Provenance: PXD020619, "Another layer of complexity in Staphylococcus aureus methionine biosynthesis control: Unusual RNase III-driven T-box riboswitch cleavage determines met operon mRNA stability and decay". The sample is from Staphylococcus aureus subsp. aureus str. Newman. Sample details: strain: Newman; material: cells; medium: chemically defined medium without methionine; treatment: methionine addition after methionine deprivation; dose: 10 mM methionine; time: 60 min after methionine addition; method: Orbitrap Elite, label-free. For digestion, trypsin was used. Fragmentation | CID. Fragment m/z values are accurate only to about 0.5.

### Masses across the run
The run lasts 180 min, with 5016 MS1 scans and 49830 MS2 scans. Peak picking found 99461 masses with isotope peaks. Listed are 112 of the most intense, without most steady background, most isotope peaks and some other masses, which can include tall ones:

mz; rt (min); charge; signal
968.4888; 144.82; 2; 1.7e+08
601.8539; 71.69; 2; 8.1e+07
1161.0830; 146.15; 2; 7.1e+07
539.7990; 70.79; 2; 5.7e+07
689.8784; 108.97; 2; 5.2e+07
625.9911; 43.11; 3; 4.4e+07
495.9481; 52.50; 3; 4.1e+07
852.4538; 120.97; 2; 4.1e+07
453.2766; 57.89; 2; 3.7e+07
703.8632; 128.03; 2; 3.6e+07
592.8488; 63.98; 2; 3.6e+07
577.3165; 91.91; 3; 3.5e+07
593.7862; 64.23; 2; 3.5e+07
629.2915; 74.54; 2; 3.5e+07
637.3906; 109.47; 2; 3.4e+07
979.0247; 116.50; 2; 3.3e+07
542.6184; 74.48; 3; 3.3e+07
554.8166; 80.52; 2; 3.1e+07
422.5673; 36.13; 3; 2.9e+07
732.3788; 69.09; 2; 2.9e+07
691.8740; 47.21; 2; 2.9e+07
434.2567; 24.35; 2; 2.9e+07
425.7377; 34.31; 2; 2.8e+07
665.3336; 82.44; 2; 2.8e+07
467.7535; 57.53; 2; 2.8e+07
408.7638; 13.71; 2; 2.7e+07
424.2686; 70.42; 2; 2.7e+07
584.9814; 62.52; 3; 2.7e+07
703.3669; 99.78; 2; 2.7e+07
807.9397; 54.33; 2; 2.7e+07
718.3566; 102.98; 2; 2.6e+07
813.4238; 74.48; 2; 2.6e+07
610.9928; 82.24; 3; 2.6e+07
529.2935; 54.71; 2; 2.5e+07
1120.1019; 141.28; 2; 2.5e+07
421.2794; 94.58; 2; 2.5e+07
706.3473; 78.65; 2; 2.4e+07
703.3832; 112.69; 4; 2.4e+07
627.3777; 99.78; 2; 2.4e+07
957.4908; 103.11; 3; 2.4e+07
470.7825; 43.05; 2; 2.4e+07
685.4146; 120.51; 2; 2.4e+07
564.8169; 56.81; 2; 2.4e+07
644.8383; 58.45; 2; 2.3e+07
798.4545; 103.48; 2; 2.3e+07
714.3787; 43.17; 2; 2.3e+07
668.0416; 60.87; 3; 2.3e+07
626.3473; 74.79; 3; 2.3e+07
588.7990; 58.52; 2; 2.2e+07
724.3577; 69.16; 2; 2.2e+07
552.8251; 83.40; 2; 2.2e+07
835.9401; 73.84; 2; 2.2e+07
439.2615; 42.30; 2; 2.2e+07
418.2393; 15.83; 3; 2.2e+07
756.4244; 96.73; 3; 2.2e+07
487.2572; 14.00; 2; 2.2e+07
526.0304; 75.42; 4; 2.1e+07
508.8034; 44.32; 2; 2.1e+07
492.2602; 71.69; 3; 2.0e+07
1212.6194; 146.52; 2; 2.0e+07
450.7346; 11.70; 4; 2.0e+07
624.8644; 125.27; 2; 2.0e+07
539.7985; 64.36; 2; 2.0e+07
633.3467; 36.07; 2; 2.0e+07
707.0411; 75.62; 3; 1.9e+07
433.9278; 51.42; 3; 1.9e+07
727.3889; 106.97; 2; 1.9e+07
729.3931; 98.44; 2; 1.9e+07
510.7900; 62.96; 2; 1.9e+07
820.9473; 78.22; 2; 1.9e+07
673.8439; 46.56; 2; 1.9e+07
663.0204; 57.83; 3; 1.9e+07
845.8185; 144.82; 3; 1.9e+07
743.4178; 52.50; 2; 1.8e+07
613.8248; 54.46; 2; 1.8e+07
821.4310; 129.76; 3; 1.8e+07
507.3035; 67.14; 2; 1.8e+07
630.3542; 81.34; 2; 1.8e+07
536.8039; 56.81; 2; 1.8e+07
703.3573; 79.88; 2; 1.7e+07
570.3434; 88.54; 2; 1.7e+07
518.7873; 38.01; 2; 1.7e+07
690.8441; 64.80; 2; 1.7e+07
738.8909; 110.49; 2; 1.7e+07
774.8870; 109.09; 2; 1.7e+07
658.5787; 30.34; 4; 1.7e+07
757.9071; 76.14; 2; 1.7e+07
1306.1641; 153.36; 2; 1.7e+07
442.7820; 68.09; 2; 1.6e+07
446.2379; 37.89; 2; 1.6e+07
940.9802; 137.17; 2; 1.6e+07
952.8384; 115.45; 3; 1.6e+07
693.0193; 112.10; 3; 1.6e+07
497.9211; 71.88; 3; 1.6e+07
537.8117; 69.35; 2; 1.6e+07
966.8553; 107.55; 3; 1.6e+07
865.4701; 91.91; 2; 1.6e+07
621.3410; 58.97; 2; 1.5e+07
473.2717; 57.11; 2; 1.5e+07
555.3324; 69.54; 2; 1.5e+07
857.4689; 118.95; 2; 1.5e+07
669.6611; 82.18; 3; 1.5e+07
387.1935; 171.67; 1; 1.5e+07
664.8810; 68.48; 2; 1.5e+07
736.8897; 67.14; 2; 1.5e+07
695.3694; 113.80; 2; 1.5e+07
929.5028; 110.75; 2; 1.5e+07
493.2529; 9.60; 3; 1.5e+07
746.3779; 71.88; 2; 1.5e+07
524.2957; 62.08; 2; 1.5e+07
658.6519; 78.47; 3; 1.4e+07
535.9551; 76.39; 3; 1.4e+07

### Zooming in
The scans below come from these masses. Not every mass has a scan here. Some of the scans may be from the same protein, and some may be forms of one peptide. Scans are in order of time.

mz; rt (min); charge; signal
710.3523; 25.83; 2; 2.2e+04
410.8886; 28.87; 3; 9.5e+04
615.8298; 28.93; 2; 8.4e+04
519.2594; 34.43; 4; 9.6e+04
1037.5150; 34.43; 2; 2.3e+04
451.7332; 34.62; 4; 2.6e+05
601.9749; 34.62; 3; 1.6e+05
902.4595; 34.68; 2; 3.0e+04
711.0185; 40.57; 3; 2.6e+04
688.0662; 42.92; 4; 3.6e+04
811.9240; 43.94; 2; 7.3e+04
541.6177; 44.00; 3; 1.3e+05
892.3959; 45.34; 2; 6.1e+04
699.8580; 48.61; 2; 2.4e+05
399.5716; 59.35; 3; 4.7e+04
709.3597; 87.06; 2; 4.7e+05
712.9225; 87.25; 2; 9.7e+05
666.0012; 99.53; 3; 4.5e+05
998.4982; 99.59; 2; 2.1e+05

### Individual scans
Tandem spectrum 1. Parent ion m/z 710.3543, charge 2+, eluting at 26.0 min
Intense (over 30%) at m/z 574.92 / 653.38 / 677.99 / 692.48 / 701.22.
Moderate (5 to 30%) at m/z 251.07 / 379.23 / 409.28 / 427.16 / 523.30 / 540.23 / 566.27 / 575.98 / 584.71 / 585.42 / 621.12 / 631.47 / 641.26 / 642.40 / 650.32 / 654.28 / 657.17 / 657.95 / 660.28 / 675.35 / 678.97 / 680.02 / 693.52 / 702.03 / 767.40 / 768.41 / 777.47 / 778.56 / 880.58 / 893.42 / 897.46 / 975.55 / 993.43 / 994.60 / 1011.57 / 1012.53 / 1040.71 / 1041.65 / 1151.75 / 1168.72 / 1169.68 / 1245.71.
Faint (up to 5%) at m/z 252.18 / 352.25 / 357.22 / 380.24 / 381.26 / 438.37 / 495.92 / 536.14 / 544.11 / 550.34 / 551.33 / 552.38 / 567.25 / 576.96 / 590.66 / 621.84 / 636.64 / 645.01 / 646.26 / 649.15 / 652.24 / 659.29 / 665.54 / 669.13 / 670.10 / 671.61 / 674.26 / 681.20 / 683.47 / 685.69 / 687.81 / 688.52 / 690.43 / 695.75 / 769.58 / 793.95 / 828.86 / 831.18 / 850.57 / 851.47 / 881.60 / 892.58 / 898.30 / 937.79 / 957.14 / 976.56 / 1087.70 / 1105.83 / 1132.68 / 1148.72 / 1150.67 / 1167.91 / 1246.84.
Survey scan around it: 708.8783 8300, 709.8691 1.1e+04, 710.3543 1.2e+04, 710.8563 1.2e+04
First choice: ASLHNEDLIHDR
How sure: very high
From: DNA ligase (ligA, A6QID2)
Annotated peaks:
427.16 → y3 +HDR
540.23 → y4 +I
653.38 → y5 +L
897.46 → y7 +ED
1011.57 → y8 +N
574.92 → y9(2+) +H
652.24 → b6
767.40 → b7 +D
1245.71 → b11
975.55 → b9-H2O
381.26 → a4
701.22 → prec-H2O(2+)
654.28 → y5 isotope
898.30 → y7 isotope
1012.53 → y8 isotope
1246.84 → b11 isotope

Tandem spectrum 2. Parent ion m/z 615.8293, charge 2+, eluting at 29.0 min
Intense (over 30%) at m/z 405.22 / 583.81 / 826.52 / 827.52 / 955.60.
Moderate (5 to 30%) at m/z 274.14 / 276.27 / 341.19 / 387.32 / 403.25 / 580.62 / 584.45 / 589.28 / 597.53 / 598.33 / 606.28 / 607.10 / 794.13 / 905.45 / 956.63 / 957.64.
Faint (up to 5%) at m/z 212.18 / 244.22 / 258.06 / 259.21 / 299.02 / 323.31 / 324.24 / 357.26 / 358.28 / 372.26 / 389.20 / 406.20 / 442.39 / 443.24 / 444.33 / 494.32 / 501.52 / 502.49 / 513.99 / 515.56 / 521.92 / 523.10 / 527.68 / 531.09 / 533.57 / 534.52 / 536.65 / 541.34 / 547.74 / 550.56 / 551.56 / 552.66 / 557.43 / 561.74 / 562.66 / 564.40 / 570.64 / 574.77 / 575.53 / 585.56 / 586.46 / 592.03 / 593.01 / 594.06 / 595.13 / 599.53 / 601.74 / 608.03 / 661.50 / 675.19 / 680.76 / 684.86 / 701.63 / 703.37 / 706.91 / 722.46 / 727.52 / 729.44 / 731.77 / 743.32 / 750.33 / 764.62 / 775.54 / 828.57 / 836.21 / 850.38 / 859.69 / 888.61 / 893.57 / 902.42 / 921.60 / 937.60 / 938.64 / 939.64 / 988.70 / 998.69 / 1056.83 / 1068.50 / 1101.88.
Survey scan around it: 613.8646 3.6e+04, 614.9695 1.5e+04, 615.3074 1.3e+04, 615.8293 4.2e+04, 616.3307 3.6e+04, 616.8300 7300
First choice: M(ox)KEPLNVEVR
How sure: very high
From: DNA ligase (ligA, A6QID2)
Annotated peaks:
274.14 → y2 +VR
403.25 → y3 +E
826.52 → y7
955.60 → y8 +E
276.27 → b2 +M(ox)K
405.22 → b3 +E
937.60 → y8-H2O
259.21 → b2-NH3
387.32 → b3-H2O
598.33 → b5-NH3 or y5-H2O
607.10 → prec-H2O(2+)
406.20 → b3 isotope
827.52 → y7 isotope
956.63 → y8 isotope

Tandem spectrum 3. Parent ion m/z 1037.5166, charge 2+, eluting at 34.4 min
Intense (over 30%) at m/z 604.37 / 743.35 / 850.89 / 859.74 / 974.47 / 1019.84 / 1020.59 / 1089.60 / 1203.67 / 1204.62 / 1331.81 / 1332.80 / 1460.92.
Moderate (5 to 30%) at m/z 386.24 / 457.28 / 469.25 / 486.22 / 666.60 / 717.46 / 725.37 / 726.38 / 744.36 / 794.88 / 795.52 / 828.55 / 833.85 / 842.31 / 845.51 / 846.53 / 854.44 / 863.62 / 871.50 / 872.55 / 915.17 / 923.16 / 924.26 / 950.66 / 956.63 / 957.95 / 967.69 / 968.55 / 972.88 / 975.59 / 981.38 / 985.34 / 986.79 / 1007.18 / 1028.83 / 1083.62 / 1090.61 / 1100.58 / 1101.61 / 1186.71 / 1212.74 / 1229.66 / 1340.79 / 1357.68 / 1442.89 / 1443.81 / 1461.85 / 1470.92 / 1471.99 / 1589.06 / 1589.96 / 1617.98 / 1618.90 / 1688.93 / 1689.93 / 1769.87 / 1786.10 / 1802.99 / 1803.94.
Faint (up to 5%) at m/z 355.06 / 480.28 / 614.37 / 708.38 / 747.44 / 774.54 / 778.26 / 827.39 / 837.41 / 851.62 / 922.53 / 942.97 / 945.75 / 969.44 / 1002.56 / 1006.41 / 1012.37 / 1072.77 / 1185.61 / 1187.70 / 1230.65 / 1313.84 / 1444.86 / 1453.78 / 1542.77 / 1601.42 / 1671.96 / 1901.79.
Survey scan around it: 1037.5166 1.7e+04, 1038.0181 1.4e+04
First choice: LNEEKEKNDEQLFANPR
How sure: very high
From: DNA ligase (ligA, A6QID2)
Annotated peaks:
386.24 → y3 +NPR
457.28 → y4 +A
604.37 → y5 +F
717.46 → y6 +L
845.51 → y7 +Q
974.47 → y8 +E
1089.60 → y9 +D
1203.67 → y10 +N
1331.81 → y11 +K
666.60 → y11(2+)
1460.92 → y12 +E
794.88 → y13(2+) +K
859.74 → y14(2+) +E
924.26 → y15(2+) +E
486.22 → b4
614.37 → b5 +K
743.35 → b6 +E
871.50 → b7 +K
1100.58 → b9 +ND
1229.66 → b10 +E
1357.68 → b11 +Q
1617.98 → b13 +LF
1688.93 → b14 +A
1802.99 → b15 +N
828.55 → y7-NH3
956.63 → y8-H2O
1185.61 → y10-H2O
1313.84 → y11-H2O
915.17 → y15-H2O(2+)
469.25 → b4-NH3
725.37 → b6-H2O
854.44 → b7-NH3
1083.62 → b9-NH3
1340.79 → b11-NH3
1453.78 → b12-NH3
1671.96 → b14-NH3
1028.83 → prec-H2O(2+)
744.36 → b6 isotope
846.53 → y7 isotope
872.55 → b7 isotope
975.59 → y8 isotope
1090.61 → y9 isotope
1101.61 → b9 isotope
1204.62 → y10 isotope
1230.65 → b10 isotope
1332.80 → y11 isotope
1461.85 → y12 isotope
1618.90 → b13 isotope
1689.93 → b14 isotope
1803.94 → b15 isotope

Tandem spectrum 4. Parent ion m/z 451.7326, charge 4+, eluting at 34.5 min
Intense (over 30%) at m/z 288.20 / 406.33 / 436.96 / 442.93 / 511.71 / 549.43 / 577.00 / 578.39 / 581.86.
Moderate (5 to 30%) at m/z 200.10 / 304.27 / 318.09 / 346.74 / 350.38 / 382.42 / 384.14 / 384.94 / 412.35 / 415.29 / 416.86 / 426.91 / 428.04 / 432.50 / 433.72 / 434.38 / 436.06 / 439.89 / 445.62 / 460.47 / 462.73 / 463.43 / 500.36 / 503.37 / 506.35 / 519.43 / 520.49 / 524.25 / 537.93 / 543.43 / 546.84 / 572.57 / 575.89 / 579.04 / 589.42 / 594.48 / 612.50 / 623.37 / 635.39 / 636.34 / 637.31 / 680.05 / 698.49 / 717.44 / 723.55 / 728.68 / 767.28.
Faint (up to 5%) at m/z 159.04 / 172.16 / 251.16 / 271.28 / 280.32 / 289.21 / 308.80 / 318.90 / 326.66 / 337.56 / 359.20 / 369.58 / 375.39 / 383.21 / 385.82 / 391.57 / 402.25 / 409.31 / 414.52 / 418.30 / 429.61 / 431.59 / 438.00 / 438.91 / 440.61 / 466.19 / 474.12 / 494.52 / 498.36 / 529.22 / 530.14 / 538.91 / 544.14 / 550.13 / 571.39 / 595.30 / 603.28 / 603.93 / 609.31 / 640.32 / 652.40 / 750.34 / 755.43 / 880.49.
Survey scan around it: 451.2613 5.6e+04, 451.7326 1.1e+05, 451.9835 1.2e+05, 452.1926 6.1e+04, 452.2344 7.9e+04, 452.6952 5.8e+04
First choice: ASLHNEDLIHDRDIR
How sure: very high
From: DNA ligase (ligA, A6QID2)
Annotated peaks:
288.20 → y2 +IR
406.33 → y6(2+)
462.73 → y7(2+) +I
519.43 → y8(2+) +L
346.74 → y8(3+)
577.00 → y9(2+) +D
698.49 → y11(2+) +NE
511.71 → y12(3+) +H
549.43 → y13(3+) +L
578.39 → y14(3+) +S
159.04 → b2 +AS
409.31 → b4 +LH
652.40 → b6 +NE
384.14 → b7(2+) +D
880.49 → b8 +L
623.37 → b11(2+) +IHD

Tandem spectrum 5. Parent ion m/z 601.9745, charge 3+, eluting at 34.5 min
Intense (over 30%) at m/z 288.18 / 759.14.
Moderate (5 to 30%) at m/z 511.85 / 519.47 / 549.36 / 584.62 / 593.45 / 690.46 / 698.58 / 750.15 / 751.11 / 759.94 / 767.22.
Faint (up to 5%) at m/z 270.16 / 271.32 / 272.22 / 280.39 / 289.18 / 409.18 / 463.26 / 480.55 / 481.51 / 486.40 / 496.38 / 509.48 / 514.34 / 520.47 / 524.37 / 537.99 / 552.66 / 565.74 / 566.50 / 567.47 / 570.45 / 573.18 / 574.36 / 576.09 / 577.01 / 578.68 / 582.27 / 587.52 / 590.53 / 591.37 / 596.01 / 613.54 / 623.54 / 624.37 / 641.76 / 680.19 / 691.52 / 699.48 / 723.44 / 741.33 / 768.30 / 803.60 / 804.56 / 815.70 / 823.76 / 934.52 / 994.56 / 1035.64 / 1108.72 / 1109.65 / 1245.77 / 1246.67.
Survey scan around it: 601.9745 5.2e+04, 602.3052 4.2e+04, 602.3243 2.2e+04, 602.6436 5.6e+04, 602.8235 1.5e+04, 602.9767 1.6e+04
The same neutral mass as scan 4, at another charge and at about the same time. The peaks in common include that scan's b11(2+), y2, y8(2+), y11(2+), y12(3+) and y13(3+).
First choice: ASLHNEDLIHDRDIR
How sure: very high
From: DNA ligase (ligA, A6QID2)
Annotated peaks:
288.18 → y2 +IR
519.47 → y8(2+)
698.58 → y11(2+) +NED
511.85 → y12(3+) +H
823.76 → y13(2+) +L
549.36 → y13(3+)
565.74 → b10(2+)
623.54 → b11(2+) +D
759.14 → b13(2+) +RD
750.15 → b13-H2O(2+)
767.22 → b7 or y12(2+)

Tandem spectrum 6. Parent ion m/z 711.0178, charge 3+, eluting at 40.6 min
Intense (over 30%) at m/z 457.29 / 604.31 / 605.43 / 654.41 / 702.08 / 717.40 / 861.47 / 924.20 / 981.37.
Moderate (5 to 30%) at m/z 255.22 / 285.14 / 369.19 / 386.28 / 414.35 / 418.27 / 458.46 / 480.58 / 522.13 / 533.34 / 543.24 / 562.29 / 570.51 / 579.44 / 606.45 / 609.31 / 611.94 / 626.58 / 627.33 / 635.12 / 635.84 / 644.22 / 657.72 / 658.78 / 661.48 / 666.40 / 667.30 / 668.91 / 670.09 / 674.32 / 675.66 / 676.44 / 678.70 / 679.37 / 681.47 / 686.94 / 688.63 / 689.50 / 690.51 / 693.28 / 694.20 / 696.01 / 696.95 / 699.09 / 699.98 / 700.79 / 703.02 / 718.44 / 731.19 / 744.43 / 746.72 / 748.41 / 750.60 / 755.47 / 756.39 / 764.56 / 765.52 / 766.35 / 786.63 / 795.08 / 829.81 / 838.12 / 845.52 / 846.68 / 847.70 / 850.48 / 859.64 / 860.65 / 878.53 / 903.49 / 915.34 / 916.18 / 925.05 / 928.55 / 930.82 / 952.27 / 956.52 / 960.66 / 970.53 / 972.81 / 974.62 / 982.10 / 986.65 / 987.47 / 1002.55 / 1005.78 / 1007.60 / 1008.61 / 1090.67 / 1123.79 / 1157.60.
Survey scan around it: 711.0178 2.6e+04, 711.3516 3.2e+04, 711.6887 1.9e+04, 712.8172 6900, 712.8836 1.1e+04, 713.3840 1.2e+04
Compared with scan 3, this peptide measures about 57.01 Da heavier. The peaks in common include scan 3's y5, y6, y7, y8, y11(2+), y13(2+), y14(2+) and y15(2+). Moved by the same mass: scan 3's b4 to 543.24, b7 to 928.55, b9 to 1157.60.
First choice: (cam)-LNEEKEKNDEQLFANPR
How sure: high
From: DNA ligase (ligA, A6QID2)
Annotated peaks:
386.28 → y3 +NPR
457.29 → y4 +A
604.31 → y5 +F
717.40 → y6 +L
845.52 → y7 +Q
974.62 → y8 +E
666.40 → y11(2+) +KND
731.19 → y12(2+) +E
795.08 → y13(2+) +K
859.64 → y14(2+) +E
924.20 → y15(2+) +E
981.37 → y16(2+) +N
285.14 → b2 +(cam)-LN
543.24 → b4 +EE
928.55 → b7 +KEK
1157.60 → b9 +ND
579.44 → b9(2+)
764.56 → b12(2+) +EQL
838.12 → b13(2+) +F
255.22 → y2-NH3
369.19 → y3-NH3
956.52 → y8-H2O
654.41 → y16(3+) or b5-NH3
458.46 → y4 isotope
605.43 → y5 isotope
718.44 → y6 isotope

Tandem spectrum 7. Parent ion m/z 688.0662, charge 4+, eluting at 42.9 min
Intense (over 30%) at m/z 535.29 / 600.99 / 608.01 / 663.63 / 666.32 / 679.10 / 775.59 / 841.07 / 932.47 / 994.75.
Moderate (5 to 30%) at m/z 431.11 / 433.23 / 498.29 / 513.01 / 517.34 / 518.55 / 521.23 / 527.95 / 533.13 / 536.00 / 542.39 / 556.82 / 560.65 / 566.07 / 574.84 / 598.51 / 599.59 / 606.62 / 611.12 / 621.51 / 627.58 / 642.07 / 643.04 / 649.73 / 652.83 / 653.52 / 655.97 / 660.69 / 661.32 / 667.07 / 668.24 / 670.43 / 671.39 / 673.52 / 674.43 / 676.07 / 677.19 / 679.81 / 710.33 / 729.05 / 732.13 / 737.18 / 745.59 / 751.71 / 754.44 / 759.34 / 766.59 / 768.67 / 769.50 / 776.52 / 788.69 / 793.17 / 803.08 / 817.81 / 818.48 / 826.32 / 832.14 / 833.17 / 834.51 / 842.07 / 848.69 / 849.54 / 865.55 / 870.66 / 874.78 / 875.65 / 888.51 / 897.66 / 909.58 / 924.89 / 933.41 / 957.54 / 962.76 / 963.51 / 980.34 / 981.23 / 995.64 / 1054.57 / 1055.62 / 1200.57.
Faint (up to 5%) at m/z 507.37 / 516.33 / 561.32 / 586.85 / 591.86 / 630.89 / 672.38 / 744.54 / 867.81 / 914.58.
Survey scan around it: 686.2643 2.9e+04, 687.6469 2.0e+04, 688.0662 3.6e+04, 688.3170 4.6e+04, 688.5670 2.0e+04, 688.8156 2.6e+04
First choice: RPEDAVTYHMPTHC(cam)PSC(cam)GHELVR
How sure: very high
From: DNA ligase (ligA, A6QID2)
Annotated peaks:
516.33 → y4
653.52 → y5 +H
710.33 → y6 +G
957.54 → y8 +SC(cam)
1054.57 → y9 +P
527.95 → y9(2+)
608.01 → y10(2+) +C(cam)
775.59 → y13(2+) +PTH
841.07 → y14(2+) +M
909.58 → y15(2+) +H
932.47 → b8
535.29 → b9(2+) +H
1200.57 → b10 +M
600.99 → b10(2+)
768.67 → b13(2+) +PTH
848.69 → b14(2+) +C(cam)
826.32 → b21(3+)
498.29 → b4 or y4-H2O
933.41 → b8 isotope
1055.62 → y9 isotope

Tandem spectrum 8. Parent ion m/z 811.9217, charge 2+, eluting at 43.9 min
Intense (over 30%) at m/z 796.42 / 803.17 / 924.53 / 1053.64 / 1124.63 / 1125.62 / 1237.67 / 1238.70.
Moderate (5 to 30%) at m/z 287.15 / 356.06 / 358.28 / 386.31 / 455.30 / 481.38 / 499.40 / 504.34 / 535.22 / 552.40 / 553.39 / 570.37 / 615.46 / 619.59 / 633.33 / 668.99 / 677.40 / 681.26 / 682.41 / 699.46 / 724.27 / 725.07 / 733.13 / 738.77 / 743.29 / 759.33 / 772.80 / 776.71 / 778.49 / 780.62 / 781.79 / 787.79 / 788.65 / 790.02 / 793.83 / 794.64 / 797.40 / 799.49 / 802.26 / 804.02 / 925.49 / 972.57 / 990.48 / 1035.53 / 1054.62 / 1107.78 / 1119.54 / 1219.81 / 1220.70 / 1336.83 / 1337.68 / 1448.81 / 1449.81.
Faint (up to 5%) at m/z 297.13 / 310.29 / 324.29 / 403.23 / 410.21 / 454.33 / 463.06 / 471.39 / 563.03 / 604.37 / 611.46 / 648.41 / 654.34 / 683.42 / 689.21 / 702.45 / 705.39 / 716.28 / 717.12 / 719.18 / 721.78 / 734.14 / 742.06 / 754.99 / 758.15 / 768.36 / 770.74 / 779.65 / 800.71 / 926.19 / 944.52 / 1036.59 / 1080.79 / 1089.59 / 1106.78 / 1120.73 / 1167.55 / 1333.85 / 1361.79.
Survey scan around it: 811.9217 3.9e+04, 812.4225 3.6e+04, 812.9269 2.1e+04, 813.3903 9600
First choice: ASQVLAEKYETIDR
How sure: very high
From: DNA ligase (ligA, A6QID2)
Annotated peaks:
403.23 → y3 +IDR
504.34 → y4 +T
633.33 → y5 +E
796.42 → y6 +Y
924.53 → y7 +K
1053.64 → y8 +E
1124.63 → y9 +A
1237.67 → y10 +L
619.59 → y10(2+)
1336.83 → y11 +V
668.99 → y11(2+)
733.13 → y12(2+) +Q
776.71 → y13(2+) +S
287.15 → b3 +ASQ
386.31 → b4 +V
499.40 → b5 +L
570.37 → b6 +A
699.46 → b7 +E
990.48 → b9 +KY
1119.54 → b10 +E
1333.85 → b12 +TI
1448.81 → b13 +D
615.46 → y5-H2O
778.49 → y6-H2O
1035.53 → y8-H2O
481.38 → b5-H2O
552.40 → b6-H2O
553.39 → b6-NH3
682.41 → b7-NH3
972.57 → b9-H2O
358.28 → a4
471.39 → a5
799.49 → a8
803.17 → prec-H2O(2+)
797.40 → y6 isotope
925.49 → y7 isotope
1054.62 → y8 isotope
1120.73 → b10 isotope
1125.62 → y9 isotope
1238.70 → y10 isotope
1337.68 → y11 isotope
1449.81 → b13 isotope

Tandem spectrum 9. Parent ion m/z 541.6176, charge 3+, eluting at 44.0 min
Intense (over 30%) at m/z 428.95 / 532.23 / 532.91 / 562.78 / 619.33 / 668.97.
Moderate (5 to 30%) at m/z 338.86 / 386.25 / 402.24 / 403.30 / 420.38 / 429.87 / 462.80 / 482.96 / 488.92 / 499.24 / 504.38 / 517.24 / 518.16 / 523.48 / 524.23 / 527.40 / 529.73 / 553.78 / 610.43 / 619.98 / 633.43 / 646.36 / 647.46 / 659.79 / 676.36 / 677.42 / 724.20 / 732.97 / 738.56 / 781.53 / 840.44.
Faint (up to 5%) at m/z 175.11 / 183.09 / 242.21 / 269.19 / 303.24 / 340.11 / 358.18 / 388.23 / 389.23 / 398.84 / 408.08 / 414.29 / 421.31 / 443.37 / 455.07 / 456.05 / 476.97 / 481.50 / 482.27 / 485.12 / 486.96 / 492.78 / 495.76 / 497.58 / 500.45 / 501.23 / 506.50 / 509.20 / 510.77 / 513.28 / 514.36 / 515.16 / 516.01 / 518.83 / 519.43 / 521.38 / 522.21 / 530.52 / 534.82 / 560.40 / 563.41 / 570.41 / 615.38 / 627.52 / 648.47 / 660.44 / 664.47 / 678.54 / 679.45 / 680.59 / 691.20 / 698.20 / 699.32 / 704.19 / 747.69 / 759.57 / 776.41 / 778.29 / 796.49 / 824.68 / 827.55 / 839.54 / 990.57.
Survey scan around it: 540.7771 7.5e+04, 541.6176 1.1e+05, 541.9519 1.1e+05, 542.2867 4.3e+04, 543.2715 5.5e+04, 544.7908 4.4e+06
Same neutral mass as scan 8, in a different charge state and at about the same time. Shared peaks include that scan's b9, y3, y4, y5, y6, y10(2+), y11(2+) and y12(2+).
First choice: ASQVLAEKYETIDR
How sure: very high
From: DNA ligase (ligA, A6QID2)
Annotated peaks:
175.11 → y1 +R
403.30 → y3 +ID
504.38 → y4 +T
633.43 → y5 +E
796.49 → y6 +Y
462.80 → y7(2+) +K
527.40 → y8(2+) +E
562.78 → y9(2+) +A
619.33 → y10(2+) +L
668.97 → y11(2+) +V
732.97 → y12(2+) +Q
499.24 → b5
570.41 → b6 +A
827.55 → b8 +EK
990.57 → b9 +Y

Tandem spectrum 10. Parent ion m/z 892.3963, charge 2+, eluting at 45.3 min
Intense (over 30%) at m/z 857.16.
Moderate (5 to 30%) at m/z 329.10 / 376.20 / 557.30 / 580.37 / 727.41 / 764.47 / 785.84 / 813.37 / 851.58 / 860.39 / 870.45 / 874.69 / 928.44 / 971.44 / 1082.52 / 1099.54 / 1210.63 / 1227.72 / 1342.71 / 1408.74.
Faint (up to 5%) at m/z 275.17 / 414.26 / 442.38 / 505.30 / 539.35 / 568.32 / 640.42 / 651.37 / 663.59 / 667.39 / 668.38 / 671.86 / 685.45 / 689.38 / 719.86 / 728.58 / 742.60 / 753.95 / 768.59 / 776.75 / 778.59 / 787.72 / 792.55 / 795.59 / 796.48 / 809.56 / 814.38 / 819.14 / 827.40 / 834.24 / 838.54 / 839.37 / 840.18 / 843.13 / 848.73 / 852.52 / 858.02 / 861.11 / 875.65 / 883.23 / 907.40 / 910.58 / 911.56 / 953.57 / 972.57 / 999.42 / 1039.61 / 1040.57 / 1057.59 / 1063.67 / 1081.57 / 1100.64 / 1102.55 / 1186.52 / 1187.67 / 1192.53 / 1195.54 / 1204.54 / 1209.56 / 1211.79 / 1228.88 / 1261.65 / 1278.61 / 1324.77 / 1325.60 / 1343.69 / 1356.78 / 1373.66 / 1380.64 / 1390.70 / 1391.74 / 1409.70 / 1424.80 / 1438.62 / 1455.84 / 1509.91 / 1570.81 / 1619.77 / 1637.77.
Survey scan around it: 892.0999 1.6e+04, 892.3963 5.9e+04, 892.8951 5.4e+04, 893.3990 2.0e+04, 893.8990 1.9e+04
First choice: VNDLDQQDEM(ox)GFTQK
How sure: very high
From: DNA ligase (ligA, A6QID2)
Annotated peaks:
376.20 → y3 +TQK
580.37 → y5 +GF
727.41 → y6 +M(ox)
971.44 → y8 +DE
1099.54 → y9 +Q
1227.72 → y10 +Q
1342.71 → y11 +D
1455.84 → y12 +L
1570.81 → y13 +D
785.84 → y13(2+)
843.13 → y14(2+) +N
329.10 → b3 +VND
557.30 → b5 +LD
685.45 → b6 +Q
813.37 → b7 +Q
928.44 → b8 +D
1204.54 → b10 +EM(ox)
1408.74 → b12 +GF
1509.91 → b13 +T
1637.77 → b14 +Q
838.54 → y7-H2O
1081.57 → y9-H2O
1082.52 → y9-NH3
1210.63 → y10-NH3
1324.77 → y11-H2O
796.48 → b7-NH3
911.56 → b8-NH3
1040.57 → b9-NH3
1186.52 → b10-H2O
1390.70 → b12-H2O
1391.74 → b12-NH3
814.38 → b7 isotope
839.37 → y7-H2O isotope
972.57 → y8 isotope
1100.64 → y9 isotope
1187.67 → b10-H2O isotope
1211.79 → y10-NH3 isotope
1228.88 → y10 isotope
1343.69 → y11 isotope
1409.70 → b12 isotope

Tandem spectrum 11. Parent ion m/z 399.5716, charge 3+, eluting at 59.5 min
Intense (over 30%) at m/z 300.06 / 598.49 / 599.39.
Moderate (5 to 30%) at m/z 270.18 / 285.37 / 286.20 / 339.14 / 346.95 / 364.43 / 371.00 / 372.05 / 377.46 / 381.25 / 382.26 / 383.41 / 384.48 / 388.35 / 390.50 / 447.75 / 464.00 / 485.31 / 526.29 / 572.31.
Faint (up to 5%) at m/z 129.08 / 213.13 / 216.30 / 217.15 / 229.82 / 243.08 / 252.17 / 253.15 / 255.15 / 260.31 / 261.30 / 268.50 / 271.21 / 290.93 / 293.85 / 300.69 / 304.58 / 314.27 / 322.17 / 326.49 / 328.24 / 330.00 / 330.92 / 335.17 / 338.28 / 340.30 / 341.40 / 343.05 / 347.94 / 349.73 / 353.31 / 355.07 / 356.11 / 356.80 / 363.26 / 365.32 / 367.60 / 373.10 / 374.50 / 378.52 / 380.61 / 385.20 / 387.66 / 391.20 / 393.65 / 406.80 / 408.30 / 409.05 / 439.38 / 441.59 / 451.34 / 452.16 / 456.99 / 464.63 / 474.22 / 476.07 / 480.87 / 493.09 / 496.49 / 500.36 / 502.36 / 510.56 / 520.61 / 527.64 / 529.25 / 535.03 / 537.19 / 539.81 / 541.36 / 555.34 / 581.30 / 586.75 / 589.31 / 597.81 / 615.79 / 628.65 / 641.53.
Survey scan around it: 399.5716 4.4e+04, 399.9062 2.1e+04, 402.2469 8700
First choice: KAGDIIPEVVR
How sure: high
From: DNA ligase (ligA, A6QID2)
Annotated peaks:
502.36 → y4
599.39 → y5 +P
485.31 → b5
598.49 → b6 +I
300.06 → y5(2+) or b6(2+)
526.29 → y10-NH3(2+) or y10-H2O(2+)

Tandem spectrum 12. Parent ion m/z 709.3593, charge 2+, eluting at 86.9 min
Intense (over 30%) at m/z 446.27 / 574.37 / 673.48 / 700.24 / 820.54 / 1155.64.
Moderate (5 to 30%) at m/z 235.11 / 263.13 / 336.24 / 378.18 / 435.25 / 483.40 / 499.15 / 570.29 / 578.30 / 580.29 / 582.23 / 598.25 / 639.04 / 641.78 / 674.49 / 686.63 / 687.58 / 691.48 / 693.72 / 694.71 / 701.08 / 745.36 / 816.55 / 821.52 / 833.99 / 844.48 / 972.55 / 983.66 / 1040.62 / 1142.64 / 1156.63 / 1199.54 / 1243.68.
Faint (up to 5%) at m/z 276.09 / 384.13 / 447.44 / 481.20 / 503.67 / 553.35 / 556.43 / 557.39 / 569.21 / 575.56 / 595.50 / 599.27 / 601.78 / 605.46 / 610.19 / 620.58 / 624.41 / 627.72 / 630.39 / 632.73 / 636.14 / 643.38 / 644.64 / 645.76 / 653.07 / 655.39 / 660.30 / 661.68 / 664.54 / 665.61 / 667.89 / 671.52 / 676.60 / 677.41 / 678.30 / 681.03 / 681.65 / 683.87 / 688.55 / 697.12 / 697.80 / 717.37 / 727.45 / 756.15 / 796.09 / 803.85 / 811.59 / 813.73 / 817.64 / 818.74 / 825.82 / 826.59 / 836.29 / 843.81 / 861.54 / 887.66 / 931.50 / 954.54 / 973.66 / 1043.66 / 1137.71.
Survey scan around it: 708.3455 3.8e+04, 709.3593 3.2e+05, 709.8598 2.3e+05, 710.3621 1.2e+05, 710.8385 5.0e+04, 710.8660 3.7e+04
First choice: YVDGYFVQGLTR
How sure: very high
From: DNA ligase (ligA, A6QID2)
Annotated peaks:
446.27 → y4
574.37 → y5 +Q
673.48 → y6 +V
820.54 → y7 +F
983.66 → y8 +Y
1040.62 → y9 +G
1155.64 → y10 +D
263.13 → b2 +YV
378.18 → b3 +D
435.25 → b4 +G
598.25 → b5 +Y
745.36 → b6 +F
844.48 → b7 +V
972.55 → b8 +Q
1142.64 → b10 +GL
1243.68 → b11 +T
1137.71 → y10-H2O
580.29 → b5-H2O
727.45 → b6-H2O
954.54 → b8-H2O
235.11 → a2
570.29 → a5
700.24 → prec-H2O(2+)
447.44 → y4 isotope
575.56 → y5 isotope
599.27 → b5 isotope
674.49 → y6 isotope
821.52 → y7 isotope
973.66 → b8 isotope
1156.63 → y10 isotope

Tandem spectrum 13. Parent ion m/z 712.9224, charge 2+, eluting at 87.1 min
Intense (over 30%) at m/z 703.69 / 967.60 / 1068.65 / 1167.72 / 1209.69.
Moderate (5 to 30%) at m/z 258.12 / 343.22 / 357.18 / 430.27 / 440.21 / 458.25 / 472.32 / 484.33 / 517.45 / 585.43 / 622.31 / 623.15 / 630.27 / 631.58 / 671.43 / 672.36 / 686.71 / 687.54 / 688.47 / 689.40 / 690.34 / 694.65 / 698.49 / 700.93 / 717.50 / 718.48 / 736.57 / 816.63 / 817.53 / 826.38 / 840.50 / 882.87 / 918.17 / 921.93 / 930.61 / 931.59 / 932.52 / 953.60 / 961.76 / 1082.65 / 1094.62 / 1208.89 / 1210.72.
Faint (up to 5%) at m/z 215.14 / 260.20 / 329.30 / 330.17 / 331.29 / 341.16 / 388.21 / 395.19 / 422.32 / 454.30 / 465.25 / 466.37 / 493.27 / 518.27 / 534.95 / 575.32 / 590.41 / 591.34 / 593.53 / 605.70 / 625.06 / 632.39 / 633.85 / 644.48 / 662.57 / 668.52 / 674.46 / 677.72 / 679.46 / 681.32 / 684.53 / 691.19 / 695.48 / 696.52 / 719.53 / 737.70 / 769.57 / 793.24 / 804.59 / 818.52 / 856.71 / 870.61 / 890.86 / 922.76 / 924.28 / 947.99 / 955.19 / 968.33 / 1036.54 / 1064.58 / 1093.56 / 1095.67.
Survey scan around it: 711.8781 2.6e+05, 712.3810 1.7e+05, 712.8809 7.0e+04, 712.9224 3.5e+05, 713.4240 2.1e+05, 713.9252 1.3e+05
First choice: TGVVTPTAILEPVK
How sure: very high
From: DNA ligase (ligA, A6QID2)
Annotated peaks:
343.22 → y3 +PVK
472.32 → y4 +E
585.43 → y5 +L
698.49 → y6 +I
769.57 → y7 +A
870.61 → y8 +T
967.60 → y9 +P
1068.65 → y10 +T
1167.72 → y11 +V
258.12 → b3 +TGV
357.18 → b4 +V
458.25 → b5 +T
840.50 → b9
953.60 → b10 +L
1082.65 → b11 +E
454.30 → y4-H2O
440.21 → b5-H2O
1064.58 → b11-H2O
329.30 → a4
430.27 → a5
703.69 → prec-H2O(2+)

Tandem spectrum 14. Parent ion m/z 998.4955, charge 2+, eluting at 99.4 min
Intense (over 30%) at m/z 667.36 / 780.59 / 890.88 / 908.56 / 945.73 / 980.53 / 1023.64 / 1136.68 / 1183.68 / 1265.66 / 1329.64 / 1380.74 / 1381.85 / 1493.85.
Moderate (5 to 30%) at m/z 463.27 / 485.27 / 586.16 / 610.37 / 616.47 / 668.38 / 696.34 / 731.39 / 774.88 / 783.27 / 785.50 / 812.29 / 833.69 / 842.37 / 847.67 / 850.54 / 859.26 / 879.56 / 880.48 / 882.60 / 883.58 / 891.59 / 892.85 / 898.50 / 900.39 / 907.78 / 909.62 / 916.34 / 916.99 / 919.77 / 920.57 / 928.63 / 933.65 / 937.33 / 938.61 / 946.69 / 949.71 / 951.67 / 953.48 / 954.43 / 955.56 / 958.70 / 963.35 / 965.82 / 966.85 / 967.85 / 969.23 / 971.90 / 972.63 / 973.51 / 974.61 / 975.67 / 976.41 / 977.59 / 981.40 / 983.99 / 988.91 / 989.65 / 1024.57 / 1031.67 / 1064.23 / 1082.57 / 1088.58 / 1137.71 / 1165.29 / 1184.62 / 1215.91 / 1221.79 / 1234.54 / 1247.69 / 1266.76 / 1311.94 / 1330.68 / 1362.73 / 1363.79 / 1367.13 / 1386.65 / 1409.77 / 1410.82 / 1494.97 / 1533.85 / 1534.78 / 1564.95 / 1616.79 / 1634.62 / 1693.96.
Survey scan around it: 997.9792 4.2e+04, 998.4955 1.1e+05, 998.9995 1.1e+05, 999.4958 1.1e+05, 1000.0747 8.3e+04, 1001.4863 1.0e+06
First choice: SQSEALDELDKLGFTTNK
How sure: very high
From: DNA ligase (ligA, A6QID2)
Annotated peaks:
463.27 → y4
610.37 → y5 +F
667.36 → y6 +G
780.59 → y7 +L
908.56 → y8 +K
1023.64 → y9 +D
1136.68 → y10 +L
1265.66 → y11 +E
1380.74 → y12 +D
1493.85 → y13 +L
1564.95 → y14 +A
1693.96 → y15 +E
847.67 → y15(2+)
890.88 → y16(2+) +S
616.47 → b6
731.39 → b7 +D
973.51 → b9 +EL
1088.58 → b10 +D
1329.64 → b12 +KL
1386.65 → b13 +G
1533.85 → b14 +F
1247.69 → y11-H2O
1362.73 → y12-H2O
485.27 → b5-H2O
842.37 → b8-H2O
1616.79 → b15-H2O
989.65 → prec-H2O(2+)
668.38 → y6 isotope
909.62 → y8 isotope
974.61 → b9 isotope
1024.57 → y9 isotope
1137.71 → y10 isotope
1266.76 → y11 isotope
1330.68 → b12 isotope
1363.79 → y12-H2O isotope
1381.85 → y12 isotope
1494.97 → y13 isotope
1534.78 → b14 isotope

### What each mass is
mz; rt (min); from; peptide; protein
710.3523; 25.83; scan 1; ASLHNEDLIHDR; ligA
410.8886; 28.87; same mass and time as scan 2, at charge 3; M(ox)KEPLNVEVR; ligA
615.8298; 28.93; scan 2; M(ox)KEPLNVEVR; ligA
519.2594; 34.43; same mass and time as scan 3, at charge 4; LNEEKEKNDEQLFANPR; ligA
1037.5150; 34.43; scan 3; LNEEKEKNDEQLFANPR; ligA
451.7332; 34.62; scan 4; ASLHNEDLIHDRDIR; ligA
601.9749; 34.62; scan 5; ASLHNEDLIHDRDIR; ligA
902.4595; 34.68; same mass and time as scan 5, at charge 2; ASLHNEDLIHDRDIR; ligA
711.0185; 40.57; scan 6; (cam)-LNEEKEKNDEQLFANPR; ligA
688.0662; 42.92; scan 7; RPEDAVTYHMPTHC(cam)PSC(cam)GHELVR; ligA
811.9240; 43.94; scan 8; ASQVLAEKYETIDR; ligA
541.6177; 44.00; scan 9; ASQVLAEKYETIDR; ligA
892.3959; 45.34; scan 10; VNDLDQQDEM(ox)GFTQK; ligA
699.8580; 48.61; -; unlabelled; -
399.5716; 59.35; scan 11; KAGDIIPEVVR; ligA
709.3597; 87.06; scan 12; YVDGYFVQGLTR; ligA
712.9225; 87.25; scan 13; TGVVTPTAILEPVK; ligA
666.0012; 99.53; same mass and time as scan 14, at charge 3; SQSEALDELDKLGFTTNK; ligA
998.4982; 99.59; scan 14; SQSEALDELDKLGFTTNK; ligA

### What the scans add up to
- Scans 1, 2, 3, 4, 5, 6, 7, 8, 9, 10, 11, 12, 13 and 14: 11 peptides of DNA ligase (ligA, A6QID2). These scans cover residues 122-133, 156-165, 178-194, 231-248, 284-298, 327-340, 349-363, 372-382, 388-410 and 516-529 of its 667 residues.